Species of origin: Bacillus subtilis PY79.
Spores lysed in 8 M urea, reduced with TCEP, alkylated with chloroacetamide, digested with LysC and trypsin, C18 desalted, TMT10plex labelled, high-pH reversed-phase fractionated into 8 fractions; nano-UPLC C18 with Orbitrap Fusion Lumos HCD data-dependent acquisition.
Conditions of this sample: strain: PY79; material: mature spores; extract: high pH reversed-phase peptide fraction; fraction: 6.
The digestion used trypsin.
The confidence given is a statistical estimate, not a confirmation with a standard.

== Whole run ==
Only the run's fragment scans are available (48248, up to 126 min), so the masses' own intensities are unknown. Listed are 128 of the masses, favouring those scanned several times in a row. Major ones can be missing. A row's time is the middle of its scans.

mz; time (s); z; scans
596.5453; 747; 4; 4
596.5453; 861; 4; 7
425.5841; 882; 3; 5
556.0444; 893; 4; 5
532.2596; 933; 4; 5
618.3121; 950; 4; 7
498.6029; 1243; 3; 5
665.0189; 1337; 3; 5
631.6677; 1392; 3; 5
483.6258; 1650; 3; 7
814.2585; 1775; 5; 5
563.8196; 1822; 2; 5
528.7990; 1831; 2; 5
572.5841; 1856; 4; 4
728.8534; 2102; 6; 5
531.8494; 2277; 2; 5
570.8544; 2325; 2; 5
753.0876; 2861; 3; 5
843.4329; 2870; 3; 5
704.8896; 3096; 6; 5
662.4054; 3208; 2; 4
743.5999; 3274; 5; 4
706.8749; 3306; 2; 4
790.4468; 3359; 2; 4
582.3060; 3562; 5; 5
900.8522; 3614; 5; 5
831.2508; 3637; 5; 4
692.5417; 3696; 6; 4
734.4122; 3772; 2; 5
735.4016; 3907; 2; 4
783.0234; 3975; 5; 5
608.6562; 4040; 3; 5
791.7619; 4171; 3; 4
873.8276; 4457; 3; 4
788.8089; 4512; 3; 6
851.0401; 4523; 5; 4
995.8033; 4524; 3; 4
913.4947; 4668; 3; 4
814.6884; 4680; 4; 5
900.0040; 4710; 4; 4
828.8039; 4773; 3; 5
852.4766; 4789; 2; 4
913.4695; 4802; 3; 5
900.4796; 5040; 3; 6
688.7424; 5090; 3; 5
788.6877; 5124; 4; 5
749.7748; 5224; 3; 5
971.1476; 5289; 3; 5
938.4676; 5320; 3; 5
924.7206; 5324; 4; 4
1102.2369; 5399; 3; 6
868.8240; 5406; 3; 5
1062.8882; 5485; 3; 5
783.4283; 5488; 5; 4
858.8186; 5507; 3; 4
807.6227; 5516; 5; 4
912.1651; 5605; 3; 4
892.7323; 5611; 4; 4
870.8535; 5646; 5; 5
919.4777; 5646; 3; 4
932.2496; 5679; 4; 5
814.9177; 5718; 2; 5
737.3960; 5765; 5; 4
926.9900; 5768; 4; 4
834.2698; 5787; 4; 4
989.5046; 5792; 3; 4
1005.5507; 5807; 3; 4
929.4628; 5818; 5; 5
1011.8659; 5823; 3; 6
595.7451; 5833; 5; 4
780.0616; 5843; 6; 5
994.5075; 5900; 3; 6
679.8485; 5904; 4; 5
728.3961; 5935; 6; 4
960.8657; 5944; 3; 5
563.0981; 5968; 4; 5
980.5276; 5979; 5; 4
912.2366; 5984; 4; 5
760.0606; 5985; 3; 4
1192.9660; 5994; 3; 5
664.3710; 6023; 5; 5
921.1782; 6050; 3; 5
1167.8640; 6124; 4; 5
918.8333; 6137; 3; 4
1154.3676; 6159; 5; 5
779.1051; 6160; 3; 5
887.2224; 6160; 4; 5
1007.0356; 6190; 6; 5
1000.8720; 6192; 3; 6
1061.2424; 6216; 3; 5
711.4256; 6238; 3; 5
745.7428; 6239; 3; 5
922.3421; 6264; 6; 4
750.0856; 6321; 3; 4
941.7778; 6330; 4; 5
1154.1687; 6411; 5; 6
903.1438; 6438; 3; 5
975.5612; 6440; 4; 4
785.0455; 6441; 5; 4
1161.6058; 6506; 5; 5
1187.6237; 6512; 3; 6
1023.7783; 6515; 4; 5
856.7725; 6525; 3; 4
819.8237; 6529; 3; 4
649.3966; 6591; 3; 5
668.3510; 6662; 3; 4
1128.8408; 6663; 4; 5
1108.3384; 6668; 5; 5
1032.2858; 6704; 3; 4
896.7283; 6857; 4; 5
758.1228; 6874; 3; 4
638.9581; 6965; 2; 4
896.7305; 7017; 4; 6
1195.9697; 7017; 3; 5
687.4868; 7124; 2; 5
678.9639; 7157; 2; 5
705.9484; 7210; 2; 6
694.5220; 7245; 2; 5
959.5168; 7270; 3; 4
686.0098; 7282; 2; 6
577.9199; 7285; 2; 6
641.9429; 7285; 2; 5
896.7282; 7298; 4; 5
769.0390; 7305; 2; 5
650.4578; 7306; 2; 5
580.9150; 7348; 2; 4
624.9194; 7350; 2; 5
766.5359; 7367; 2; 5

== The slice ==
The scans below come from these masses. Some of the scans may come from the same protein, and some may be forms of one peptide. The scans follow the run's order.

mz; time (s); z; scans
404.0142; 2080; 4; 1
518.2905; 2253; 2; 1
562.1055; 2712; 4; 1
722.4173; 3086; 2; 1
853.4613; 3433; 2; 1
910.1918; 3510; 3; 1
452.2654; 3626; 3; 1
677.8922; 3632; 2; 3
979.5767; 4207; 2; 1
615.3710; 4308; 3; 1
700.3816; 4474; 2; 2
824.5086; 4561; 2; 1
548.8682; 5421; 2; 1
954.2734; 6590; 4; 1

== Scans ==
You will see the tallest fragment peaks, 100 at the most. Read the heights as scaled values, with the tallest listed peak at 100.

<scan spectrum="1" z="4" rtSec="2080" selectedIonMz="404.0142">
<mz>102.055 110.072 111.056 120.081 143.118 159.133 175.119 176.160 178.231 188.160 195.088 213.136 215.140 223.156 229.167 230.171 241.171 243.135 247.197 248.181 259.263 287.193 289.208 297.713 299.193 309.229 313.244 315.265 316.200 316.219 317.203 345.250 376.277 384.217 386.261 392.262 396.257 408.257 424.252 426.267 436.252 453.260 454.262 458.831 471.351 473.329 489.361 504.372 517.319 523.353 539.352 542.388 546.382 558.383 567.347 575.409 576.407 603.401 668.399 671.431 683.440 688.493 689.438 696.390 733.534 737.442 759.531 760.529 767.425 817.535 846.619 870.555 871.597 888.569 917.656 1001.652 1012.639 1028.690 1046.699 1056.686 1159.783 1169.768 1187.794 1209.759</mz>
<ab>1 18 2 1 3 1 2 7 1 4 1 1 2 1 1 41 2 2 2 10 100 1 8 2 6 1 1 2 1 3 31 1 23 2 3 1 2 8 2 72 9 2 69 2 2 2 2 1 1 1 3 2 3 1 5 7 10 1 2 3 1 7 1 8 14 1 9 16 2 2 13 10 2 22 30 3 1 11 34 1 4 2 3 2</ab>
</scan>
Assigned peaks: y1 +K[TMT6plex] 376.277; y2 +K[TMT6plex] 733.534; y3 +L 846.619; y4 +A 917.656; y5 +E 1046.699; y6 +I 1159.783; b1 +[TMT6plex]-S 317.203; b2 +H 454.262; b3 +I 567.347; b4 +E 696.390; b5 +A 767.425; b5^2 384.217; y5-18 1028.690; b2-18 436.252; a1 289.208; a2 426.267; a3 539.352; a4 668.399; int. IE-28 215.140; int. IE 243.135; int. LK[TMT6plex] 471.351; int. ALK[TMT6plex] 542.388; int. EALK[TMT6plex] 671.431; E immonium 102.055; H immonium 110.072; whole tag 230.171
Shortlist:
1) [TMT6plex]-SHIEALK[TMT6plex]K[TMT6plex] (almost certain)

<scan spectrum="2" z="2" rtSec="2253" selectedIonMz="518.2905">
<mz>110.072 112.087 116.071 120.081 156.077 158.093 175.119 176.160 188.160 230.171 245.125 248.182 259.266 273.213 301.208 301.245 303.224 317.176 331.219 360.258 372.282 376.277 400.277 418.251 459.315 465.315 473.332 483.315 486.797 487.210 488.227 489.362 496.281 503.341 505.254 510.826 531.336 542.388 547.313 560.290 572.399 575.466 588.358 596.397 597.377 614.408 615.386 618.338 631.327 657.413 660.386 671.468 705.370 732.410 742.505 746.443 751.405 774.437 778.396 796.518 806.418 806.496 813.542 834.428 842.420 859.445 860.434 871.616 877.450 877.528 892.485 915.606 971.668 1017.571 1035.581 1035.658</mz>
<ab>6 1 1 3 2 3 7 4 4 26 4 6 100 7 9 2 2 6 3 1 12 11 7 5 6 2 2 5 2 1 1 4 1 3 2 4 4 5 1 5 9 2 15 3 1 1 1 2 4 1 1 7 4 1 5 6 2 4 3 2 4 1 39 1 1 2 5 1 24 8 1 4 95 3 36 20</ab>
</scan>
Assigned peaks: y1 +R 175.119; y4 +GWS 505.254; y5 +I 618.338; y6 +S 705.370; b1 +[TMT6plex]-T 331.219; b2 +S 418.251; b3 +I 531.336; b4 +G 588.358; b5 +W 774.437; y1-17 158.093; y2-17 245.125; y4-17 488.227; a1 303.224; a3 503.341; a5 746.443; prec 1035.581; R-17 immonium 112.087; whole tag 230.171
Shortlist:
1) [TMT6plex]-TSIGWSR (highly likely)

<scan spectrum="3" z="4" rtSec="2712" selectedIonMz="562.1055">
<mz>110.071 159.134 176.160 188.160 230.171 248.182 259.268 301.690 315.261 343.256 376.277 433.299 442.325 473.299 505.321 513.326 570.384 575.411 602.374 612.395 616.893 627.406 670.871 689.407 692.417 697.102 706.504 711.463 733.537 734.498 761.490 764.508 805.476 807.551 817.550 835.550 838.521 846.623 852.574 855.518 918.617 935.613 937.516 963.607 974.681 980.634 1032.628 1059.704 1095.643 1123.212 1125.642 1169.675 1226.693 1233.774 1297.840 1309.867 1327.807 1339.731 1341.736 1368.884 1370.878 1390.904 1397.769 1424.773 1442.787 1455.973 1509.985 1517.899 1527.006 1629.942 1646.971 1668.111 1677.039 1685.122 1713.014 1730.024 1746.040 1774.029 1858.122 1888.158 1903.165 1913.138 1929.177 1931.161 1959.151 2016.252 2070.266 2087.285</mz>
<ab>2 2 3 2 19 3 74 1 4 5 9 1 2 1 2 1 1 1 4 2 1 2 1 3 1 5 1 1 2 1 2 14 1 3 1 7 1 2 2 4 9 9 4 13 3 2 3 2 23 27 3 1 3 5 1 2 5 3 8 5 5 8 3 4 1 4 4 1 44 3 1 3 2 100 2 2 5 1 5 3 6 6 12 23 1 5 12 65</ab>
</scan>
Assigned peaks: y1 +K[TMT6plex] 376.277; y2 +K[TMT6plex] 733.537; y4 +NA 918.617; y6 +K[TMT6plex]D 1390.904; y9^2 +GID 838.521; y11 +VQ 1903.165; b1 +[TMT6plex]-L 343.256; b2 +V 442.325; b3 +Q 570.384; b4 +G 627.406; b6 +ID 855.518; b8 +K[TMT6plex]D 1327.807; a1 315.261; prec^2 1123.212; whole tag 230.171
Shortlist:
1) [TMT6plex]-LVQGIDK[TMT6plex]DNAK[TMT6plex]K[TMT6plex] (highly likely)

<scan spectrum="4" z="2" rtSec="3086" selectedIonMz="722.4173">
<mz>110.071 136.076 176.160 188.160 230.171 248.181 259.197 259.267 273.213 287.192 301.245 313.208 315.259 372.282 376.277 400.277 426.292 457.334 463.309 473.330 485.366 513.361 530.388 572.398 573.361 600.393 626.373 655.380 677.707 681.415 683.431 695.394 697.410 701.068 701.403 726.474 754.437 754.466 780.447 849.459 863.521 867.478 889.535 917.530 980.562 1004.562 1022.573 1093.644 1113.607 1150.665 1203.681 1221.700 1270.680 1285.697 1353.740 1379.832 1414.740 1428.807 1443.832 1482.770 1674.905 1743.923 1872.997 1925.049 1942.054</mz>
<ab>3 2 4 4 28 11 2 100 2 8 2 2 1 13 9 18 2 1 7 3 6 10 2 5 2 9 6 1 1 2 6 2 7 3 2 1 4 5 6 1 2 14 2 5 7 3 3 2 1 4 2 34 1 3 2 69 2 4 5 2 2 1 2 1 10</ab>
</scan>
Assigned peaks: y1 +K[TMT6plex] 376.277; y2 +S 463.309; y3 +Y 626.373; y4 +A 697.410; b1 +[TMT6plex]-G 287.192; b2 +L 400.277; b3 +I 513.361; b4 +S 600.393; y5-64 780.447; y6-64 867.478; y7-64 980.562; y8-64 1093.644; b5-64 683.431; b6-64 754.466; b7-64 917.530; b8-64 1004.562; a1 259.197; a2 372.282; a3 485.366; a4 572.398; prec 1443.832; Y immonium 136.076; whole tag 230.171
Shortlist:
1) [TMT6plex]-GLISM[Oxidation]AYSK[TMT6plex] (almost certain)

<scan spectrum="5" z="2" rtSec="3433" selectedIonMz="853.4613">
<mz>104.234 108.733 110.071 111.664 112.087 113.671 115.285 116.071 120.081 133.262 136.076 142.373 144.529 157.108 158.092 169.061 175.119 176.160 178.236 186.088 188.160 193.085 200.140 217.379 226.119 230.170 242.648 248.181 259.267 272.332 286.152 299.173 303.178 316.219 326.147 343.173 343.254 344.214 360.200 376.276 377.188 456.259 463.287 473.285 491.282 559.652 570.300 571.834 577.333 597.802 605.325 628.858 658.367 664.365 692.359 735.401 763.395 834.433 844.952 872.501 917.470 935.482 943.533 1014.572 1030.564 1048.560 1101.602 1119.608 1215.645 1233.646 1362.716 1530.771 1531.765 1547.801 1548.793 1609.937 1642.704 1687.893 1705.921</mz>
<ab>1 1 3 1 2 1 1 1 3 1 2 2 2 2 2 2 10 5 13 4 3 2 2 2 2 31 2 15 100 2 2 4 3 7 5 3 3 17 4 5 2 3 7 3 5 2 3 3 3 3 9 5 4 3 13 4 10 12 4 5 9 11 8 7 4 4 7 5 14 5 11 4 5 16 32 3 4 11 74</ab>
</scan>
Assigned peaks: y1 +R 175.119; y2 +Q 303.178; y3 +G 360.200; y4 +L 473.285; y6 +AN 658.367; y8 +TI 872.501; y9 +A 943.533; y10 +A 1014.572; y11 +S 1101.602; y12 +N 1215.645; y13 +F 1362.716; b1 +[TMT6plex]-N 344.214; b2 +F 491.282; b3 +N 605.325; b4 +S 692.359; b5 +A 763.395; b6 +A 834.433; b7 +T 935.482; b8 +I 1048.560; b9 +A 1119.608; b10 +N 1233.646; y1-18 157.108; y1-17 158.092; y2-17 286.152; y3-17 343.173; y4-17 456.259; y5-17 570.300; b7-18 917.470; b8-18 1030.564; a1 316.219; a2 463.287; a3 577.333; a4 664.365; a5 735.401; prec-17^2 844.952; prec 1705.921; int. IAN 299.173; R-17 immonium 112.087; F immonium 120.081; whole tag 230.170
Shortlist:
1) [TMT6plex]-NFNSAATIANLGQR (almost certain)

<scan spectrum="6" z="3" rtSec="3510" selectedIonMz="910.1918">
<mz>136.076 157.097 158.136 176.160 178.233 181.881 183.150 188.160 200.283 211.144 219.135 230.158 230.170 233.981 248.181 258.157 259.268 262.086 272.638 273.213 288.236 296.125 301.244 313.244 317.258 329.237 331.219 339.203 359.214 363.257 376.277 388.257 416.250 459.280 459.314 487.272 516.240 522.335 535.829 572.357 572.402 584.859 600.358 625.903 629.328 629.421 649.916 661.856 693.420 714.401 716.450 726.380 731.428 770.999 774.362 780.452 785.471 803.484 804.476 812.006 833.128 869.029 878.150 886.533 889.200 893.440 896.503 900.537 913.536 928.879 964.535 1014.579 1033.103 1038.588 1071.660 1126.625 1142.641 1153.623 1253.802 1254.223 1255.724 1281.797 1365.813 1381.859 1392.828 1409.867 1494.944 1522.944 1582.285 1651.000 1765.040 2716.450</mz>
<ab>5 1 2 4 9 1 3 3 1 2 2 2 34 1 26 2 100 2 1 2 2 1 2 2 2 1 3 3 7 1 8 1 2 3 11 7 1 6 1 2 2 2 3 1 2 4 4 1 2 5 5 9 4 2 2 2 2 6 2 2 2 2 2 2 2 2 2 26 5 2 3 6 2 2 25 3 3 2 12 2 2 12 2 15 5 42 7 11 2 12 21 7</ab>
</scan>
Assigned peaks: y1 +K[TMT6plex] 376.277; y4 +GIM[Oxidation] 693.420; y5 +S 780.452; y7 +PS 964.535; b1 +[TMT6plex]-E 359.214; b2 +Q 487.272; b3 +L 600.358; b4 +N 714.401; b5 +K[TMT6plex] 1071.660; b6^2 +P 584.859; b7 +L 1281.797; b8 +Q 1409.867; b9 +I 1522.944; b10 +Q 1651.000; b11 +N 1765.040; y2-64 459.314; y3-64 572.402; y4-64 629.421; y5-64 716.450; y6-64 803.484; y7-64 900.537; y8-64 1014.579; y9-64 1142.641; y10-64 1255.724; b8-17 1392.828; b15-17^2 1038.588; a1 331.219; a2 459.280; a3 572.357; a7 1253.802; a8 1381.859; a9 1494.944; int. PLQ 339.203; whole tag 230.170
Shortlist:
1) [TMT6plex]-EQLNK[TMT6plex]PLQIQNPSSGIM[Oxidation]K[TMT6plex] (almost certain)

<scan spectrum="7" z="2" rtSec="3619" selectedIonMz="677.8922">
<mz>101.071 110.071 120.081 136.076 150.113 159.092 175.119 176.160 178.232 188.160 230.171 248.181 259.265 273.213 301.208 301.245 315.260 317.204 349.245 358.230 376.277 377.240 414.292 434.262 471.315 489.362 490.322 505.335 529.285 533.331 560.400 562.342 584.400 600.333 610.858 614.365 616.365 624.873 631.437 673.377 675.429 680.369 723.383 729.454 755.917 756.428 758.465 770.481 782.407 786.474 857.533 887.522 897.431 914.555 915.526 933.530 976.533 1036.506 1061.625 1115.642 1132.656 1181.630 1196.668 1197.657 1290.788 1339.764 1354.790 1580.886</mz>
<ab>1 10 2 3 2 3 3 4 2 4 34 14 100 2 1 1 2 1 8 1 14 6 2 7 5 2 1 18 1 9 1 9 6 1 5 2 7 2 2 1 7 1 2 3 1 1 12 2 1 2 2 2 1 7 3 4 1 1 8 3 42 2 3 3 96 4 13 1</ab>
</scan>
Assigned peaks: y1 +K[TMT6plex] 376.277; y3 +GE 562.342; y4 +L 675.429; b1 +[TMT6plex]-F 377.240; b2 +G 434.262; b3 +V 533.331; b4 +M[Oxidation] 680.369; y5-64 758.465; y6-64 857.533; y7-64 914.555; b4-64 616.365; b5-64 729.454; b6-64 786.474; a1 349.245; a3 505.335; prec 1354.790; F immonium 120.081; whole tag 230.171
Shortlist:
1) [TMT6plex]-FGVM[Oxidation]LGEK[TMT6plex] (almost certain)

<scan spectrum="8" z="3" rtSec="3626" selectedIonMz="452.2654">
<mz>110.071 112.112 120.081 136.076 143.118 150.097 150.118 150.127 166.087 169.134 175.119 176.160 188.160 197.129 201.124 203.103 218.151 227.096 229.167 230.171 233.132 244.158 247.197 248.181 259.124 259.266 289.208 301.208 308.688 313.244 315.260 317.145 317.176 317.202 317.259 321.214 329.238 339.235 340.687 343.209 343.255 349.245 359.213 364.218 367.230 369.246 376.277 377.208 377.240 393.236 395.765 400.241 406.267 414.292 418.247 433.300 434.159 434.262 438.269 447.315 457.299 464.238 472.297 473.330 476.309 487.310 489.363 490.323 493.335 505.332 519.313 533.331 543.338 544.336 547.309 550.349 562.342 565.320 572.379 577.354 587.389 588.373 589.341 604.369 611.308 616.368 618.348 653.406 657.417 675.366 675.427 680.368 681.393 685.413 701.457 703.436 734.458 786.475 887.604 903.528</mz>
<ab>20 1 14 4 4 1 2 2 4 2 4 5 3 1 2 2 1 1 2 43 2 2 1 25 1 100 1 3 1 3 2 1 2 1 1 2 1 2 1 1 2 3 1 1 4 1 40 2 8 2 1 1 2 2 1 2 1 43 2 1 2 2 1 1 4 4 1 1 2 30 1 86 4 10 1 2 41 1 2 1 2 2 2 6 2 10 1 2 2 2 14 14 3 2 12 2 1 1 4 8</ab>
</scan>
The same neutral mass as scan 7, in a different charge state and at about the same time. The peaks in common include that scan's b1, b2, b3, b4, y1, y3 and y4.
Assigned peaks: y1 +K[TMT6plex] 376.277; y3 +GE 562.342; y4 +L 675.427; b1 +[TMT6plex]-F 377.240; b2 +G 434.262; b3 +V 533.331; b4 +M[Oxidation] 680.368; y2-18 487.310; y2-18^2 244.158; y3-18 544.336; y4-18 657.417; y6-18 903.528; b4-64 616.368; b6-64 786.475; a1 349.245; a2 406.267; a3 505.332; F immonium 120.081; whole tag 230.171
Shortlist:
1) [TMT6plex]-FGVM[Oxidation]LGEK[TMT6plex] (almost certain)

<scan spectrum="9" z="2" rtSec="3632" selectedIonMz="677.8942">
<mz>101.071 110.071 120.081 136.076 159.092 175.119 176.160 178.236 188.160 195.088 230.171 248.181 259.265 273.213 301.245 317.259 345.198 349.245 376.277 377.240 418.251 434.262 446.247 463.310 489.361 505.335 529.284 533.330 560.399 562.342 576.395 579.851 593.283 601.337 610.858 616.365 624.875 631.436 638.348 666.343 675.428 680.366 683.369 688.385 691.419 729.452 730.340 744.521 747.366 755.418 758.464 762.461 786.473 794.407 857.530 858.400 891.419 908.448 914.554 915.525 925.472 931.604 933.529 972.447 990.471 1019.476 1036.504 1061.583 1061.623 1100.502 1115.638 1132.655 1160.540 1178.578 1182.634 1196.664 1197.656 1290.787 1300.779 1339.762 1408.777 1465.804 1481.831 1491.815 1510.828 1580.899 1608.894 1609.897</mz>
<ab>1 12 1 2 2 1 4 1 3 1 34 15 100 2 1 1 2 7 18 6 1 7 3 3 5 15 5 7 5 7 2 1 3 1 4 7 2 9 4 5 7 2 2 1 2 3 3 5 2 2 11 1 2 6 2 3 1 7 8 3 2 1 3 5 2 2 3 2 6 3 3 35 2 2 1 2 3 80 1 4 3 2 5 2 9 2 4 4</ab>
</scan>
Same neutral mass as scan 8, in a different charge state and at about the same time. The peaks in common include that scan's b1, b2, b3, b4, y1, y3 and y4.
Assigned peaks: y1 +K[TMT6plex] 376.277; y3 +GE 562.342; y4 +L 675.428; b1 +[TMT6plex]-F 377.240; b2 +G 434.262; b3 +V 533.330; b4 +M[Oxidation] 680.366; y5-64 758.464; y6-64 857.530; y7-64 914.554; b4-64 616.365; b5-64 729.452; b6-64 786.473; a1 349.245; a3 505.335; F immonium 120.081; whole tag 230.171
Shortlist:
1) [TMT6plex]-FGVM[Oxidation]LGEK[TMT6plex] (highly likely)

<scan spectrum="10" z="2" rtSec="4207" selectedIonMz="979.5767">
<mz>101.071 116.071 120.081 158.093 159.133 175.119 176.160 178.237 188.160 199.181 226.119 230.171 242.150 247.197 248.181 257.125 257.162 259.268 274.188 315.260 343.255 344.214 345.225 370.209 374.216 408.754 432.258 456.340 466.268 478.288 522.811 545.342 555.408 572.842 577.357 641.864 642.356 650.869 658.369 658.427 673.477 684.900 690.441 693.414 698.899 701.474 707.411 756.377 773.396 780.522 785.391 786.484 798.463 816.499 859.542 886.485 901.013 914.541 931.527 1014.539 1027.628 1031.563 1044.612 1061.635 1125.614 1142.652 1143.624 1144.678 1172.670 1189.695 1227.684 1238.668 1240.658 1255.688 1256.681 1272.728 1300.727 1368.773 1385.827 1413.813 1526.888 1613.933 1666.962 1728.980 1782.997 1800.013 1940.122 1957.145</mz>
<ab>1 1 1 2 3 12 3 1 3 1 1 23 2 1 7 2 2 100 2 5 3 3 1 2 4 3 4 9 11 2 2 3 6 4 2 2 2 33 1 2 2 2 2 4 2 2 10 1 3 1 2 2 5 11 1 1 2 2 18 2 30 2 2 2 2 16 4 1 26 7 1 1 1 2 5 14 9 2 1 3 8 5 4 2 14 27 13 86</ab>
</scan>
Assigned peaks: y1 +R 175.119; y2 +V 274.188; y3 +A 345.225; y4 +S 432.258; y5 +I 545.342; y6 +I 658.427; y7 +Q 786.484; y8 +Q 914.541; y9 +L 1027.628; y10 +D 1142.652; b1 +[TMT6plex]-N 344.214; b2 +K[TMT6plex] 701.474; b3 +D 816.499; b4 +D 931.527; b5 +L 1044.612; b6 +Q 1172.670; b7 +Q 1300.727; b7^2 650.869; b8 +I 1413.813; b8^2 707.411; b9 +I 1526.888; b10 +S 1613.933; y1-17 158.093; y2-17 257.162; y11-17 1240.658; b7-18^2 641.864; b7-17^2 642.356; b8-17^2 698.899; b10-18^2 798.463; b11-18 1666.962; a2 673.477; a6 1144.678; a7 1272.728; a8 1385.827; int. LQQ 370.209; Q immonium 101.071; whole tag 230.171
Shortlist:
1) [TMT6plex]-NK[TMT6plex]DDLQQIISAVR (almost certain)

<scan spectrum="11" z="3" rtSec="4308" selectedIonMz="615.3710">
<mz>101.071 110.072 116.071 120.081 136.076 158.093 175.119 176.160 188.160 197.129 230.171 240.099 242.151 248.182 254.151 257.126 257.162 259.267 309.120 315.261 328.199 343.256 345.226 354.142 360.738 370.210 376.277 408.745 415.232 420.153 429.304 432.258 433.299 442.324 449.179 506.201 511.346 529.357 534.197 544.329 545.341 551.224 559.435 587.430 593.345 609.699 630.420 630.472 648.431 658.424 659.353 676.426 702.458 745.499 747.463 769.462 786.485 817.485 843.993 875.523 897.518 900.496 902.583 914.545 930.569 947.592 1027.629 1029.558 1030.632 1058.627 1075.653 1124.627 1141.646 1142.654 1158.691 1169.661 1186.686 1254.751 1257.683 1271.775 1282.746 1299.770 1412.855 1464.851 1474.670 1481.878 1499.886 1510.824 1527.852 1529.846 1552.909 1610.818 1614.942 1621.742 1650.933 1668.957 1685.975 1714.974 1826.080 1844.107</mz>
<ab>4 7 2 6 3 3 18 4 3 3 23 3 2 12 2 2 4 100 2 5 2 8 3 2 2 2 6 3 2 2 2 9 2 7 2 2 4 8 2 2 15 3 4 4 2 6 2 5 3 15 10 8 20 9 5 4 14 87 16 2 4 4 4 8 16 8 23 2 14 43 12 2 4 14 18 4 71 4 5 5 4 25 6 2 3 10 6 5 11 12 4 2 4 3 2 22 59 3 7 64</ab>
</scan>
Compared with scan 10, this peptide measures about 114.05 Da lighter. The peaks in common include that scan's y3, y4, y5, y6, y7, y8, y9 and y10. Shifted by that mass: that scan's b2 to 587.430 (b1 here), b3 to 702.458 (b2 here), b4 to 817.485 (b3 here), b5 to 930.569 (b4 here), b6 to 1058.627 (b5 here).
Assigned peaks: y1 +R 175.119; y3 +AV 345.226; y4 +S 432.258; y5 +I 545.341; y6 +I 658.424; y7 +Q 786.485; y8 +Q 914.545; y9 +L 1027.629; y10 +D 1142.654; y11 +D 1257.683; b1 +[TMT6plex]-K[TMT6plex] 587.430; b2 +D 702.458; b3 +D 817.485; b4 +L 930.569; b5 +Q 1058.627; b6 +Q 1186.686; b7 +I 1299.770; b8 +I 1412.855; b9 +S 1499.886; y1-17 158.093; y2-17 257.162; y3-17 328.199; y4-17 415.232; y7-17 769.462; y8-17 897.518; b6-17 1169.661; b7-17 1282.746; b9-18 1481.878; b10-18 1552.909; a1 559.435; a5 1030.632; a6 1158.691; a7 1271.775; prec-17^3 609.699; prec 1844.107; int. LQ 242.151; int. QQ 257.126; int. LQQ 370.210; Q immonium 101.071; whole tag 230.171
Shortlist:
1) [TMT6plex]-K[TMT6plex]DDLQQIISAVR (almost certain)

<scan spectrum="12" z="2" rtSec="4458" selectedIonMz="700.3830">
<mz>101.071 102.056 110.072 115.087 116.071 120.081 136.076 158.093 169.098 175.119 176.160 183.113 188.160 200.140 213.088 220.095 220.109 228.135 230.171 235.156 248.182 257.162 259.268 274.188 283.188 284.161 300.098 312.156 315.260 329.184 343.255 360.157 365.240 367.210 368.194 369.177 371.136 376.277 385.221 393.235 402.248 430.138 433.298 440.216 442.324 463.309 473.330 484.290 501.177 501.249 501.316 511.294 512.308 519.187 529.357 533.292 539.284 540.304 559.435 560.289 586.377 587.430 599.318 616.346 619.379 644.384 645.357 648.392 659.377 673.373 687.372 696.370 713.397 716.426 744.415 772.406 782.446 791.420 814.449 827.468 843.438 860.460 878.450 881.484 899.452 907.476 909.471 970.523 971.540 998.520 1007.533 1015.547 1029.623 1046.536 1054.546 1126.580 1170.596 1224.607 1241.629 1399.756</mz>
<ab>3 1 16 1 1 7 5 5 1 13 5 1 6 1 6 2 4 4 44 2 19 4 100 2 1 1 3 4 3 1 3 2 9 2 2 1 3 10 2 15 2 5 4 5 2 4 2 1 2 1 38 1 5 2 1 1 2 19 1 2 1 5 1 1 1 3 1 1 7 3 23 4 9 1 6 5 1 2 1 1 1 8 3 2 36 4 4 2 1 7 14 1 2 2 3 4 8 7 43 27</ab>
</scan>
Assigned peaks: y1 +R 175.119; y2 +V 274.188; y3 +Q 402.248; y4 +V 501.316; y5 +D 616.346; y6 +P 713.397; y7 +F 860.460; y8 +F 1007.533; b1 +[TMT6plex]-Y 393.235; b2 +F 540.304; b3 +F 687.372; b5 +PD 899.452; b6 +V 998.520; b7 +Q 1126.580; y1-17 158.093; y2-17 257.162; y3-17 385.221; y4-17 484.290; y5-17 599.318; y6-17 696.370; y7-17 843.438; a1 365.240; a2 512.308; a3 659.377; a6 970.523; prec 1399.756; int. PDV 312.156; int. FPD 360.157; int. PDVQ 440.216; int. PDVQV 539.284; Q immonium 101.071; F immonium 120.081; Y immonium 136.076; whole tag 230.171
Shortlist:
1) [TMT6plex]-YFFPDVQVR (almost certain)

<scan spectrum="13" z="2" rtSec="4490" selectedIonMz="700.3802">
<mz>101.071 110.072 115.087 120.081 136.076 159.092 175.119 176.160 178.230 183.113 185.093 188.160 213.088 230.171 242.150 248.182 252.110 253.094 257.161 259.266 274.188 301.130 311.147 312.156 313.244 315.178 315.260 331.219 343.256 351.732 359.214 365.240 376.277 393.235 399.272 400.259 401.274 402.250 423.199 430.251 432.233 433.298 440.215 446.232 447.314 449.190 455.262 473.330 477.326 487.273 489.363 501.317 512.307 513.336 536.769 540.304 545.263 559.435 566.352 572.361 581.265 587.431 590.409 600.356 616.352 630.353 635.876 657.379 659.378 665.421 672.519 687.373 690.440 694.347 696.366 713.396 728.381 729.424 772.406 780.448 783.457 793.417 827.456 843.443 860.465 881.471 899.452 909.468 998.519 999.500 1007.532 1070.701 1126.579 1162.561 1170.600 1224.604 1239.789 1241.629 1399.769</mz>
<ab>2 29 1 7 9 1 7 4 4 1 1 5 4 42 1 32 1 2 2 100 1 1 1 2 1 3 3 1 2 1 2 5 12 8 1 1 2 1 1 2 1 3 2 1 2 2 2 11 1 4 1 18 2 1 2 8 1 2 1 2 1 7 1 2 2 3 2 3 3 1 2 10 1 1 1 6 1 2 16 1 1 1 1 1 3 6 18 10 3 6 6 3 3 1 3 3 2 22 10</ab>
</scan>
Same precursor as scan 12. Shared peaks include scan 12's b7, y1, y2, y3, y4, y6, y7 and y8.
Assigned peaks: y1 +R 175.119; y2 +V 274.188; y3 +Q 402.250; y4 +V 501.317; y6 +PD 713.396; y7 +F 860.465; y8 +F 1007.532; b1 +[TMT6plex]-Y 393.235; b2 +F 540.304; b3 +F 687.373; b5 +PD 899.452; b6 +V 998.519; b7 +Q 1126.579; y2-17 257.161; y6-17 696.366; y7-17 843.443; a1 365.240; a2 512.307; a3 659.378; prec 1399.769; int. PDV 312.156; int. PDVQ 440.215; Q immonium 101.071; F immonium 120.081; Y immonium 136.076; whole tag 230.171
Shortlist:
1) [TMT6plex]-YFFPDVQVR (almost certain)

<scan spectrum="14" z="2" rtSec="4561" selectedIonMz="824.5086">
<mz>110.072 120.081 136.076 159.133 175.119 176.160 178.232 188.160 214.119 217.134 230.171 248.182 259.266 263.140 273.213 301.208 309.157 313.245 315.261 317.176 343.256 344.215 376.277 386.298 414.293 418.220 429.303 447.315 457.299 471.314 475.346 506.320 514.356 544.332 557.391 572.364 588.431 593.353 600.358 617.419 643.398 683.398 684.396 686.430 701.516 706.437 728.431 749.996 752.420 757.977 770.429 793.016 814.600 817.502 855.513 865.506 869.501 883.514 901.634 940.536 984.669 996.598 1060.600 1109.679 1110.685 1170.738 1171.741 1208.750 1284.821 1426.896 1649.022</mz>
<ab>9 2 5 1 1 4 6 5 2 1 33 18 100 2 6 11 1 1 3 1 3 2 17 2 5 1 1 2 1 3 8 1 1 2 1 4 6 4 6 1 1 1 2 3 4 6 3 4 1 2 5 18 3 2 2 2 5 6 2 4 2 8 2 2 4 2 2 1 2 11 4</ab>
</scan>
Assigned peaks: y1 +K[TMT6plex] 376.277; y2 +V 475.346; y3 +I 588.431; y4 +L 701.516; y5 +L 814.600; y6 +S 901.634; b1 +[TMT6plex]-A 301.208; b2 +L 414.293; b3 +G 471.314; b4 +E 600.358; b8 1060.600; y7-64 984.669; y9-64 1170.738; b5-64 683.398; b6-64 770.429; b7-64 883.514; b8-64 996.598; b9-64 1109.679; b10-64 1208.750; a1 273.213; a2 386.298; a4 572.364; whole tag 230.171; y9-64 M+1 1171.741
Shortlist:
1) [TMT6plex]-ALGEM[Oxidation]SLLIVK[TMT6plex] (almost certain)

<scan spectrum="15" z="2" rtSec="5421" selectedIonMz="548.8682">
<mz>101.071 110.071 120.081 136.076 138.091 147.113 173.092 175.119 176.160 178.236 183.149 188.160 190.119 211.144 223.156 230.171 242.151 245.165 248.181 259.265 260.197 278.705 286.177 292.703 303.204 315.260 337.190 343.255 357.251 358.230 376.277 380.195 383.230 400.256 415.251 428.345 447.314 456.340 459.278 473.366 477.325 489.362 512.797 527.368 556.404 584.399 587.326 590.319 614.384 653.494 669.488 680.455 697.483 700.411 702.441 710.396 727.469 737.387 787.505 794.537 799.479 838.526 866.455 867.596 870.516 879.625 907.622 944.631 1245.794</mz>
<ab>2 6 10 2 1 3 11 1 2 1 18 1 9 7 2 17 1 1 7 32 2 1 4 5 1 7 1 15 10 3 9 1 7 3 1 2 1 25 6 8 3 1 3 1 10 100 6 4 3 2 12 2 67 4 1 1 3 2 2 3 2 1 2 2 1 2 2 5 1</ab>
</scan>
Assigned peaks: none
Shortlist: no confident match

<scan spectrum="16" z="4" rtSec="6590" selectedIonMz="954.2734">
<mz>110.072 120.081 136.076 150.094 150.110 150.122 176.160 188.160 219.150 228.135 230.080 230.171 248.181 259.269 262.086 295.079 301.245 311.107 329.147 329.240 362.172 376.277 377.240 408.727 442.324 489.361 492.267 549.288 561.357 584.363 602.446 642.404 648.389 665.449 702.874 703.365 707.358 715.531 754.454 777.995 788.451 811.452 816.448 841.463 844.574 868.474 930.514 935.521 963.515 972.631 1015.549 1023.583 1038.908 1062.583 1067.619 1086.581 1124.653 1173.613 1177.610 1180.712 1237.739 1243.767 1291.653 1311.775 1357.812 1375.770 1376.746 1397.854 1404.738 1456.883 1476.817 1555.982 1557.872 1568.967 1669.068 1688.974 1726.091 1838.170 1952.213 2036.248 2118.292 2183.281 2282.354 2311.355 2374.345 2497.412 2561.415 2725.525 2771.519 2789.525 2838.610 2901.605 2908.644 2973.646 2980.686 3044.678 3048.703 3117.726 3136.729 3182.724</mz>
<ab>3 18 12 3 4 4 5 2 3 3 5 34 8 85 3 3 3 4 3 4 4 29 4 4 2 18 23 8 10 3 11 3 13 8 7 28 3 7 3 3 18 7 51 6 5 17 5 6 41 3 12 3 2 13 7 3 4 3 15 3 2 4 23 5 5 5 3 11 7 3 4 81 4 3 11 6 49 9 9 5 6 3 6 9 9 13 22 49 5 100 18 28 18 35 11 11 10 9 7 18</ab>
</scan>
Assigned peaks: y1 +K[TMT6plex] 376.277; y2 +L 489.361; y3 +I 602.446; y4 +L 715.531; y5 +E 844.574; y6 +Q 972.631; y7^2 +K[TMT6plex] 665.449; y9 +PE 1555.982; y10 +L 1669.068; y11 +G 1726.091; b1 +[TMT6plex]-F 377.240; b2 +D 492.267; b3 +G 549.288; b5 +PG 703.365; b6 +L 816.448; b7 +F 963.515; b8 +V 1062.583; b9 +D 1177.610; b10 +N 1291.653; b11 +I 1404.738; y14-64 2036.248; y15-64 2183.281; a6 788.451; a7 935.521; a11 1376.746; int. VDN 329.147; int. FVD 362.172; int. PEK[TMT6plex] 584.363; int. PEK[TMT6plex]QE 841.463; F immonium 120.081; Y immonium 136.076; whole tag 230.171
Shortlist:
1) [TMT6plex]-FDGPGLFVDNIYM[Oxidation]M[Oxidation]NIGLPEK[TMT6plex]QELILK[TMT6plex] (almost certain)

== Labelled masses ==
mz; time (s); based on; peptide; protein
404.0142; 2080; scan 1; [TMT6plex]-SHIEALK[TMT6plex]K[TMT6plex]; bglA
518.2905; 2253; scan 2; [TMT6plex]-TSIGWSR; bglA
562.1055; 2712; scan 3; [TMT6plex]-LVQGIDK[TMT6plex]DNAK[TMT6plex]K[TMT6plex]; yitK
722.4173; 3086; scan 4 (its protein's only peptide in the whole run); [TMT6plex]-GLISM[Oxidation]AYSK[TMT6plex]; yqeW (rests on one peptide)
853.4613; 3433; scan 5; [TMT6plex]-NFNSAATIANLGQR; yphB
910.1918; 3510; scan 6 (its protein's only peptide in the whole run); [TMT6plex]-EQLNK[TMT6plex]PLQIQNPSSGIM[Oxidation]K[TMT6plex]; dinB (rests on one peptide)
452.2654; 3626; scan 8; [TMT6plex]-FGVM[Oxidation]LGEK[TMT6plex]; yfhF
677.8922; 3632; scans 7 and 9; [TMT6plex]-FGVM[Oxidation]LGEK[TMT6plex]; yfhF
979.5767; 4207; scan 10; [TMT6plex]-NK[TMT6plex]DDLQQIISAVR; yitK
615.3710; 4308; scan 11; [TMT6plex]-K[TMT6plex]DDLQQIISAVR; yitK
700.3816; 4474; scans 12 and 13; [TMT6plex]-YFFPDVQVR; bglA
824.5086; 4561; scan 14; [TMT6plex]-ALGEM[Oxidation]SLLIVK[TMT6plex]; yfhF
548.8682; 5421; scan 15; not assigned; -
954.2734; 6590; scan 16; [TMT6plex]-FDGPGLFVDNIYM[Oxidation]M[Oxidation]NIGLPEK[TMT6plex]QELILK[TMT6plex]; yphB

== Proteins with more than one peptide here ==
- Scans 1, 2, 12 and 13: 3 peptides of Aryl-phospho-beta-D-glucosidase BglA (bglA, P42973). These scans cover residues 86-92, 264-272 and 403-410 of its 479 residues.
- Scans 3, 10 and 11: 3 peptides of Nucleotide-binding protein BSU11020 (yitK, O06746). These scans cover residues 99-110 and 137-149 of its 163 residues.
- Scans 5 and 16: 2 peptides of Uncharacterized protein YphB (yphB, P50742). These scans cover residues 169-195 and 206-219 of its 297 residues.
- Scans 7, 8, 9 and 14: 2 peptides of Epimerase family protein YfhF (yfhF, O31574). These scans cover residues 164-171 and 258-268 of its 303 residues.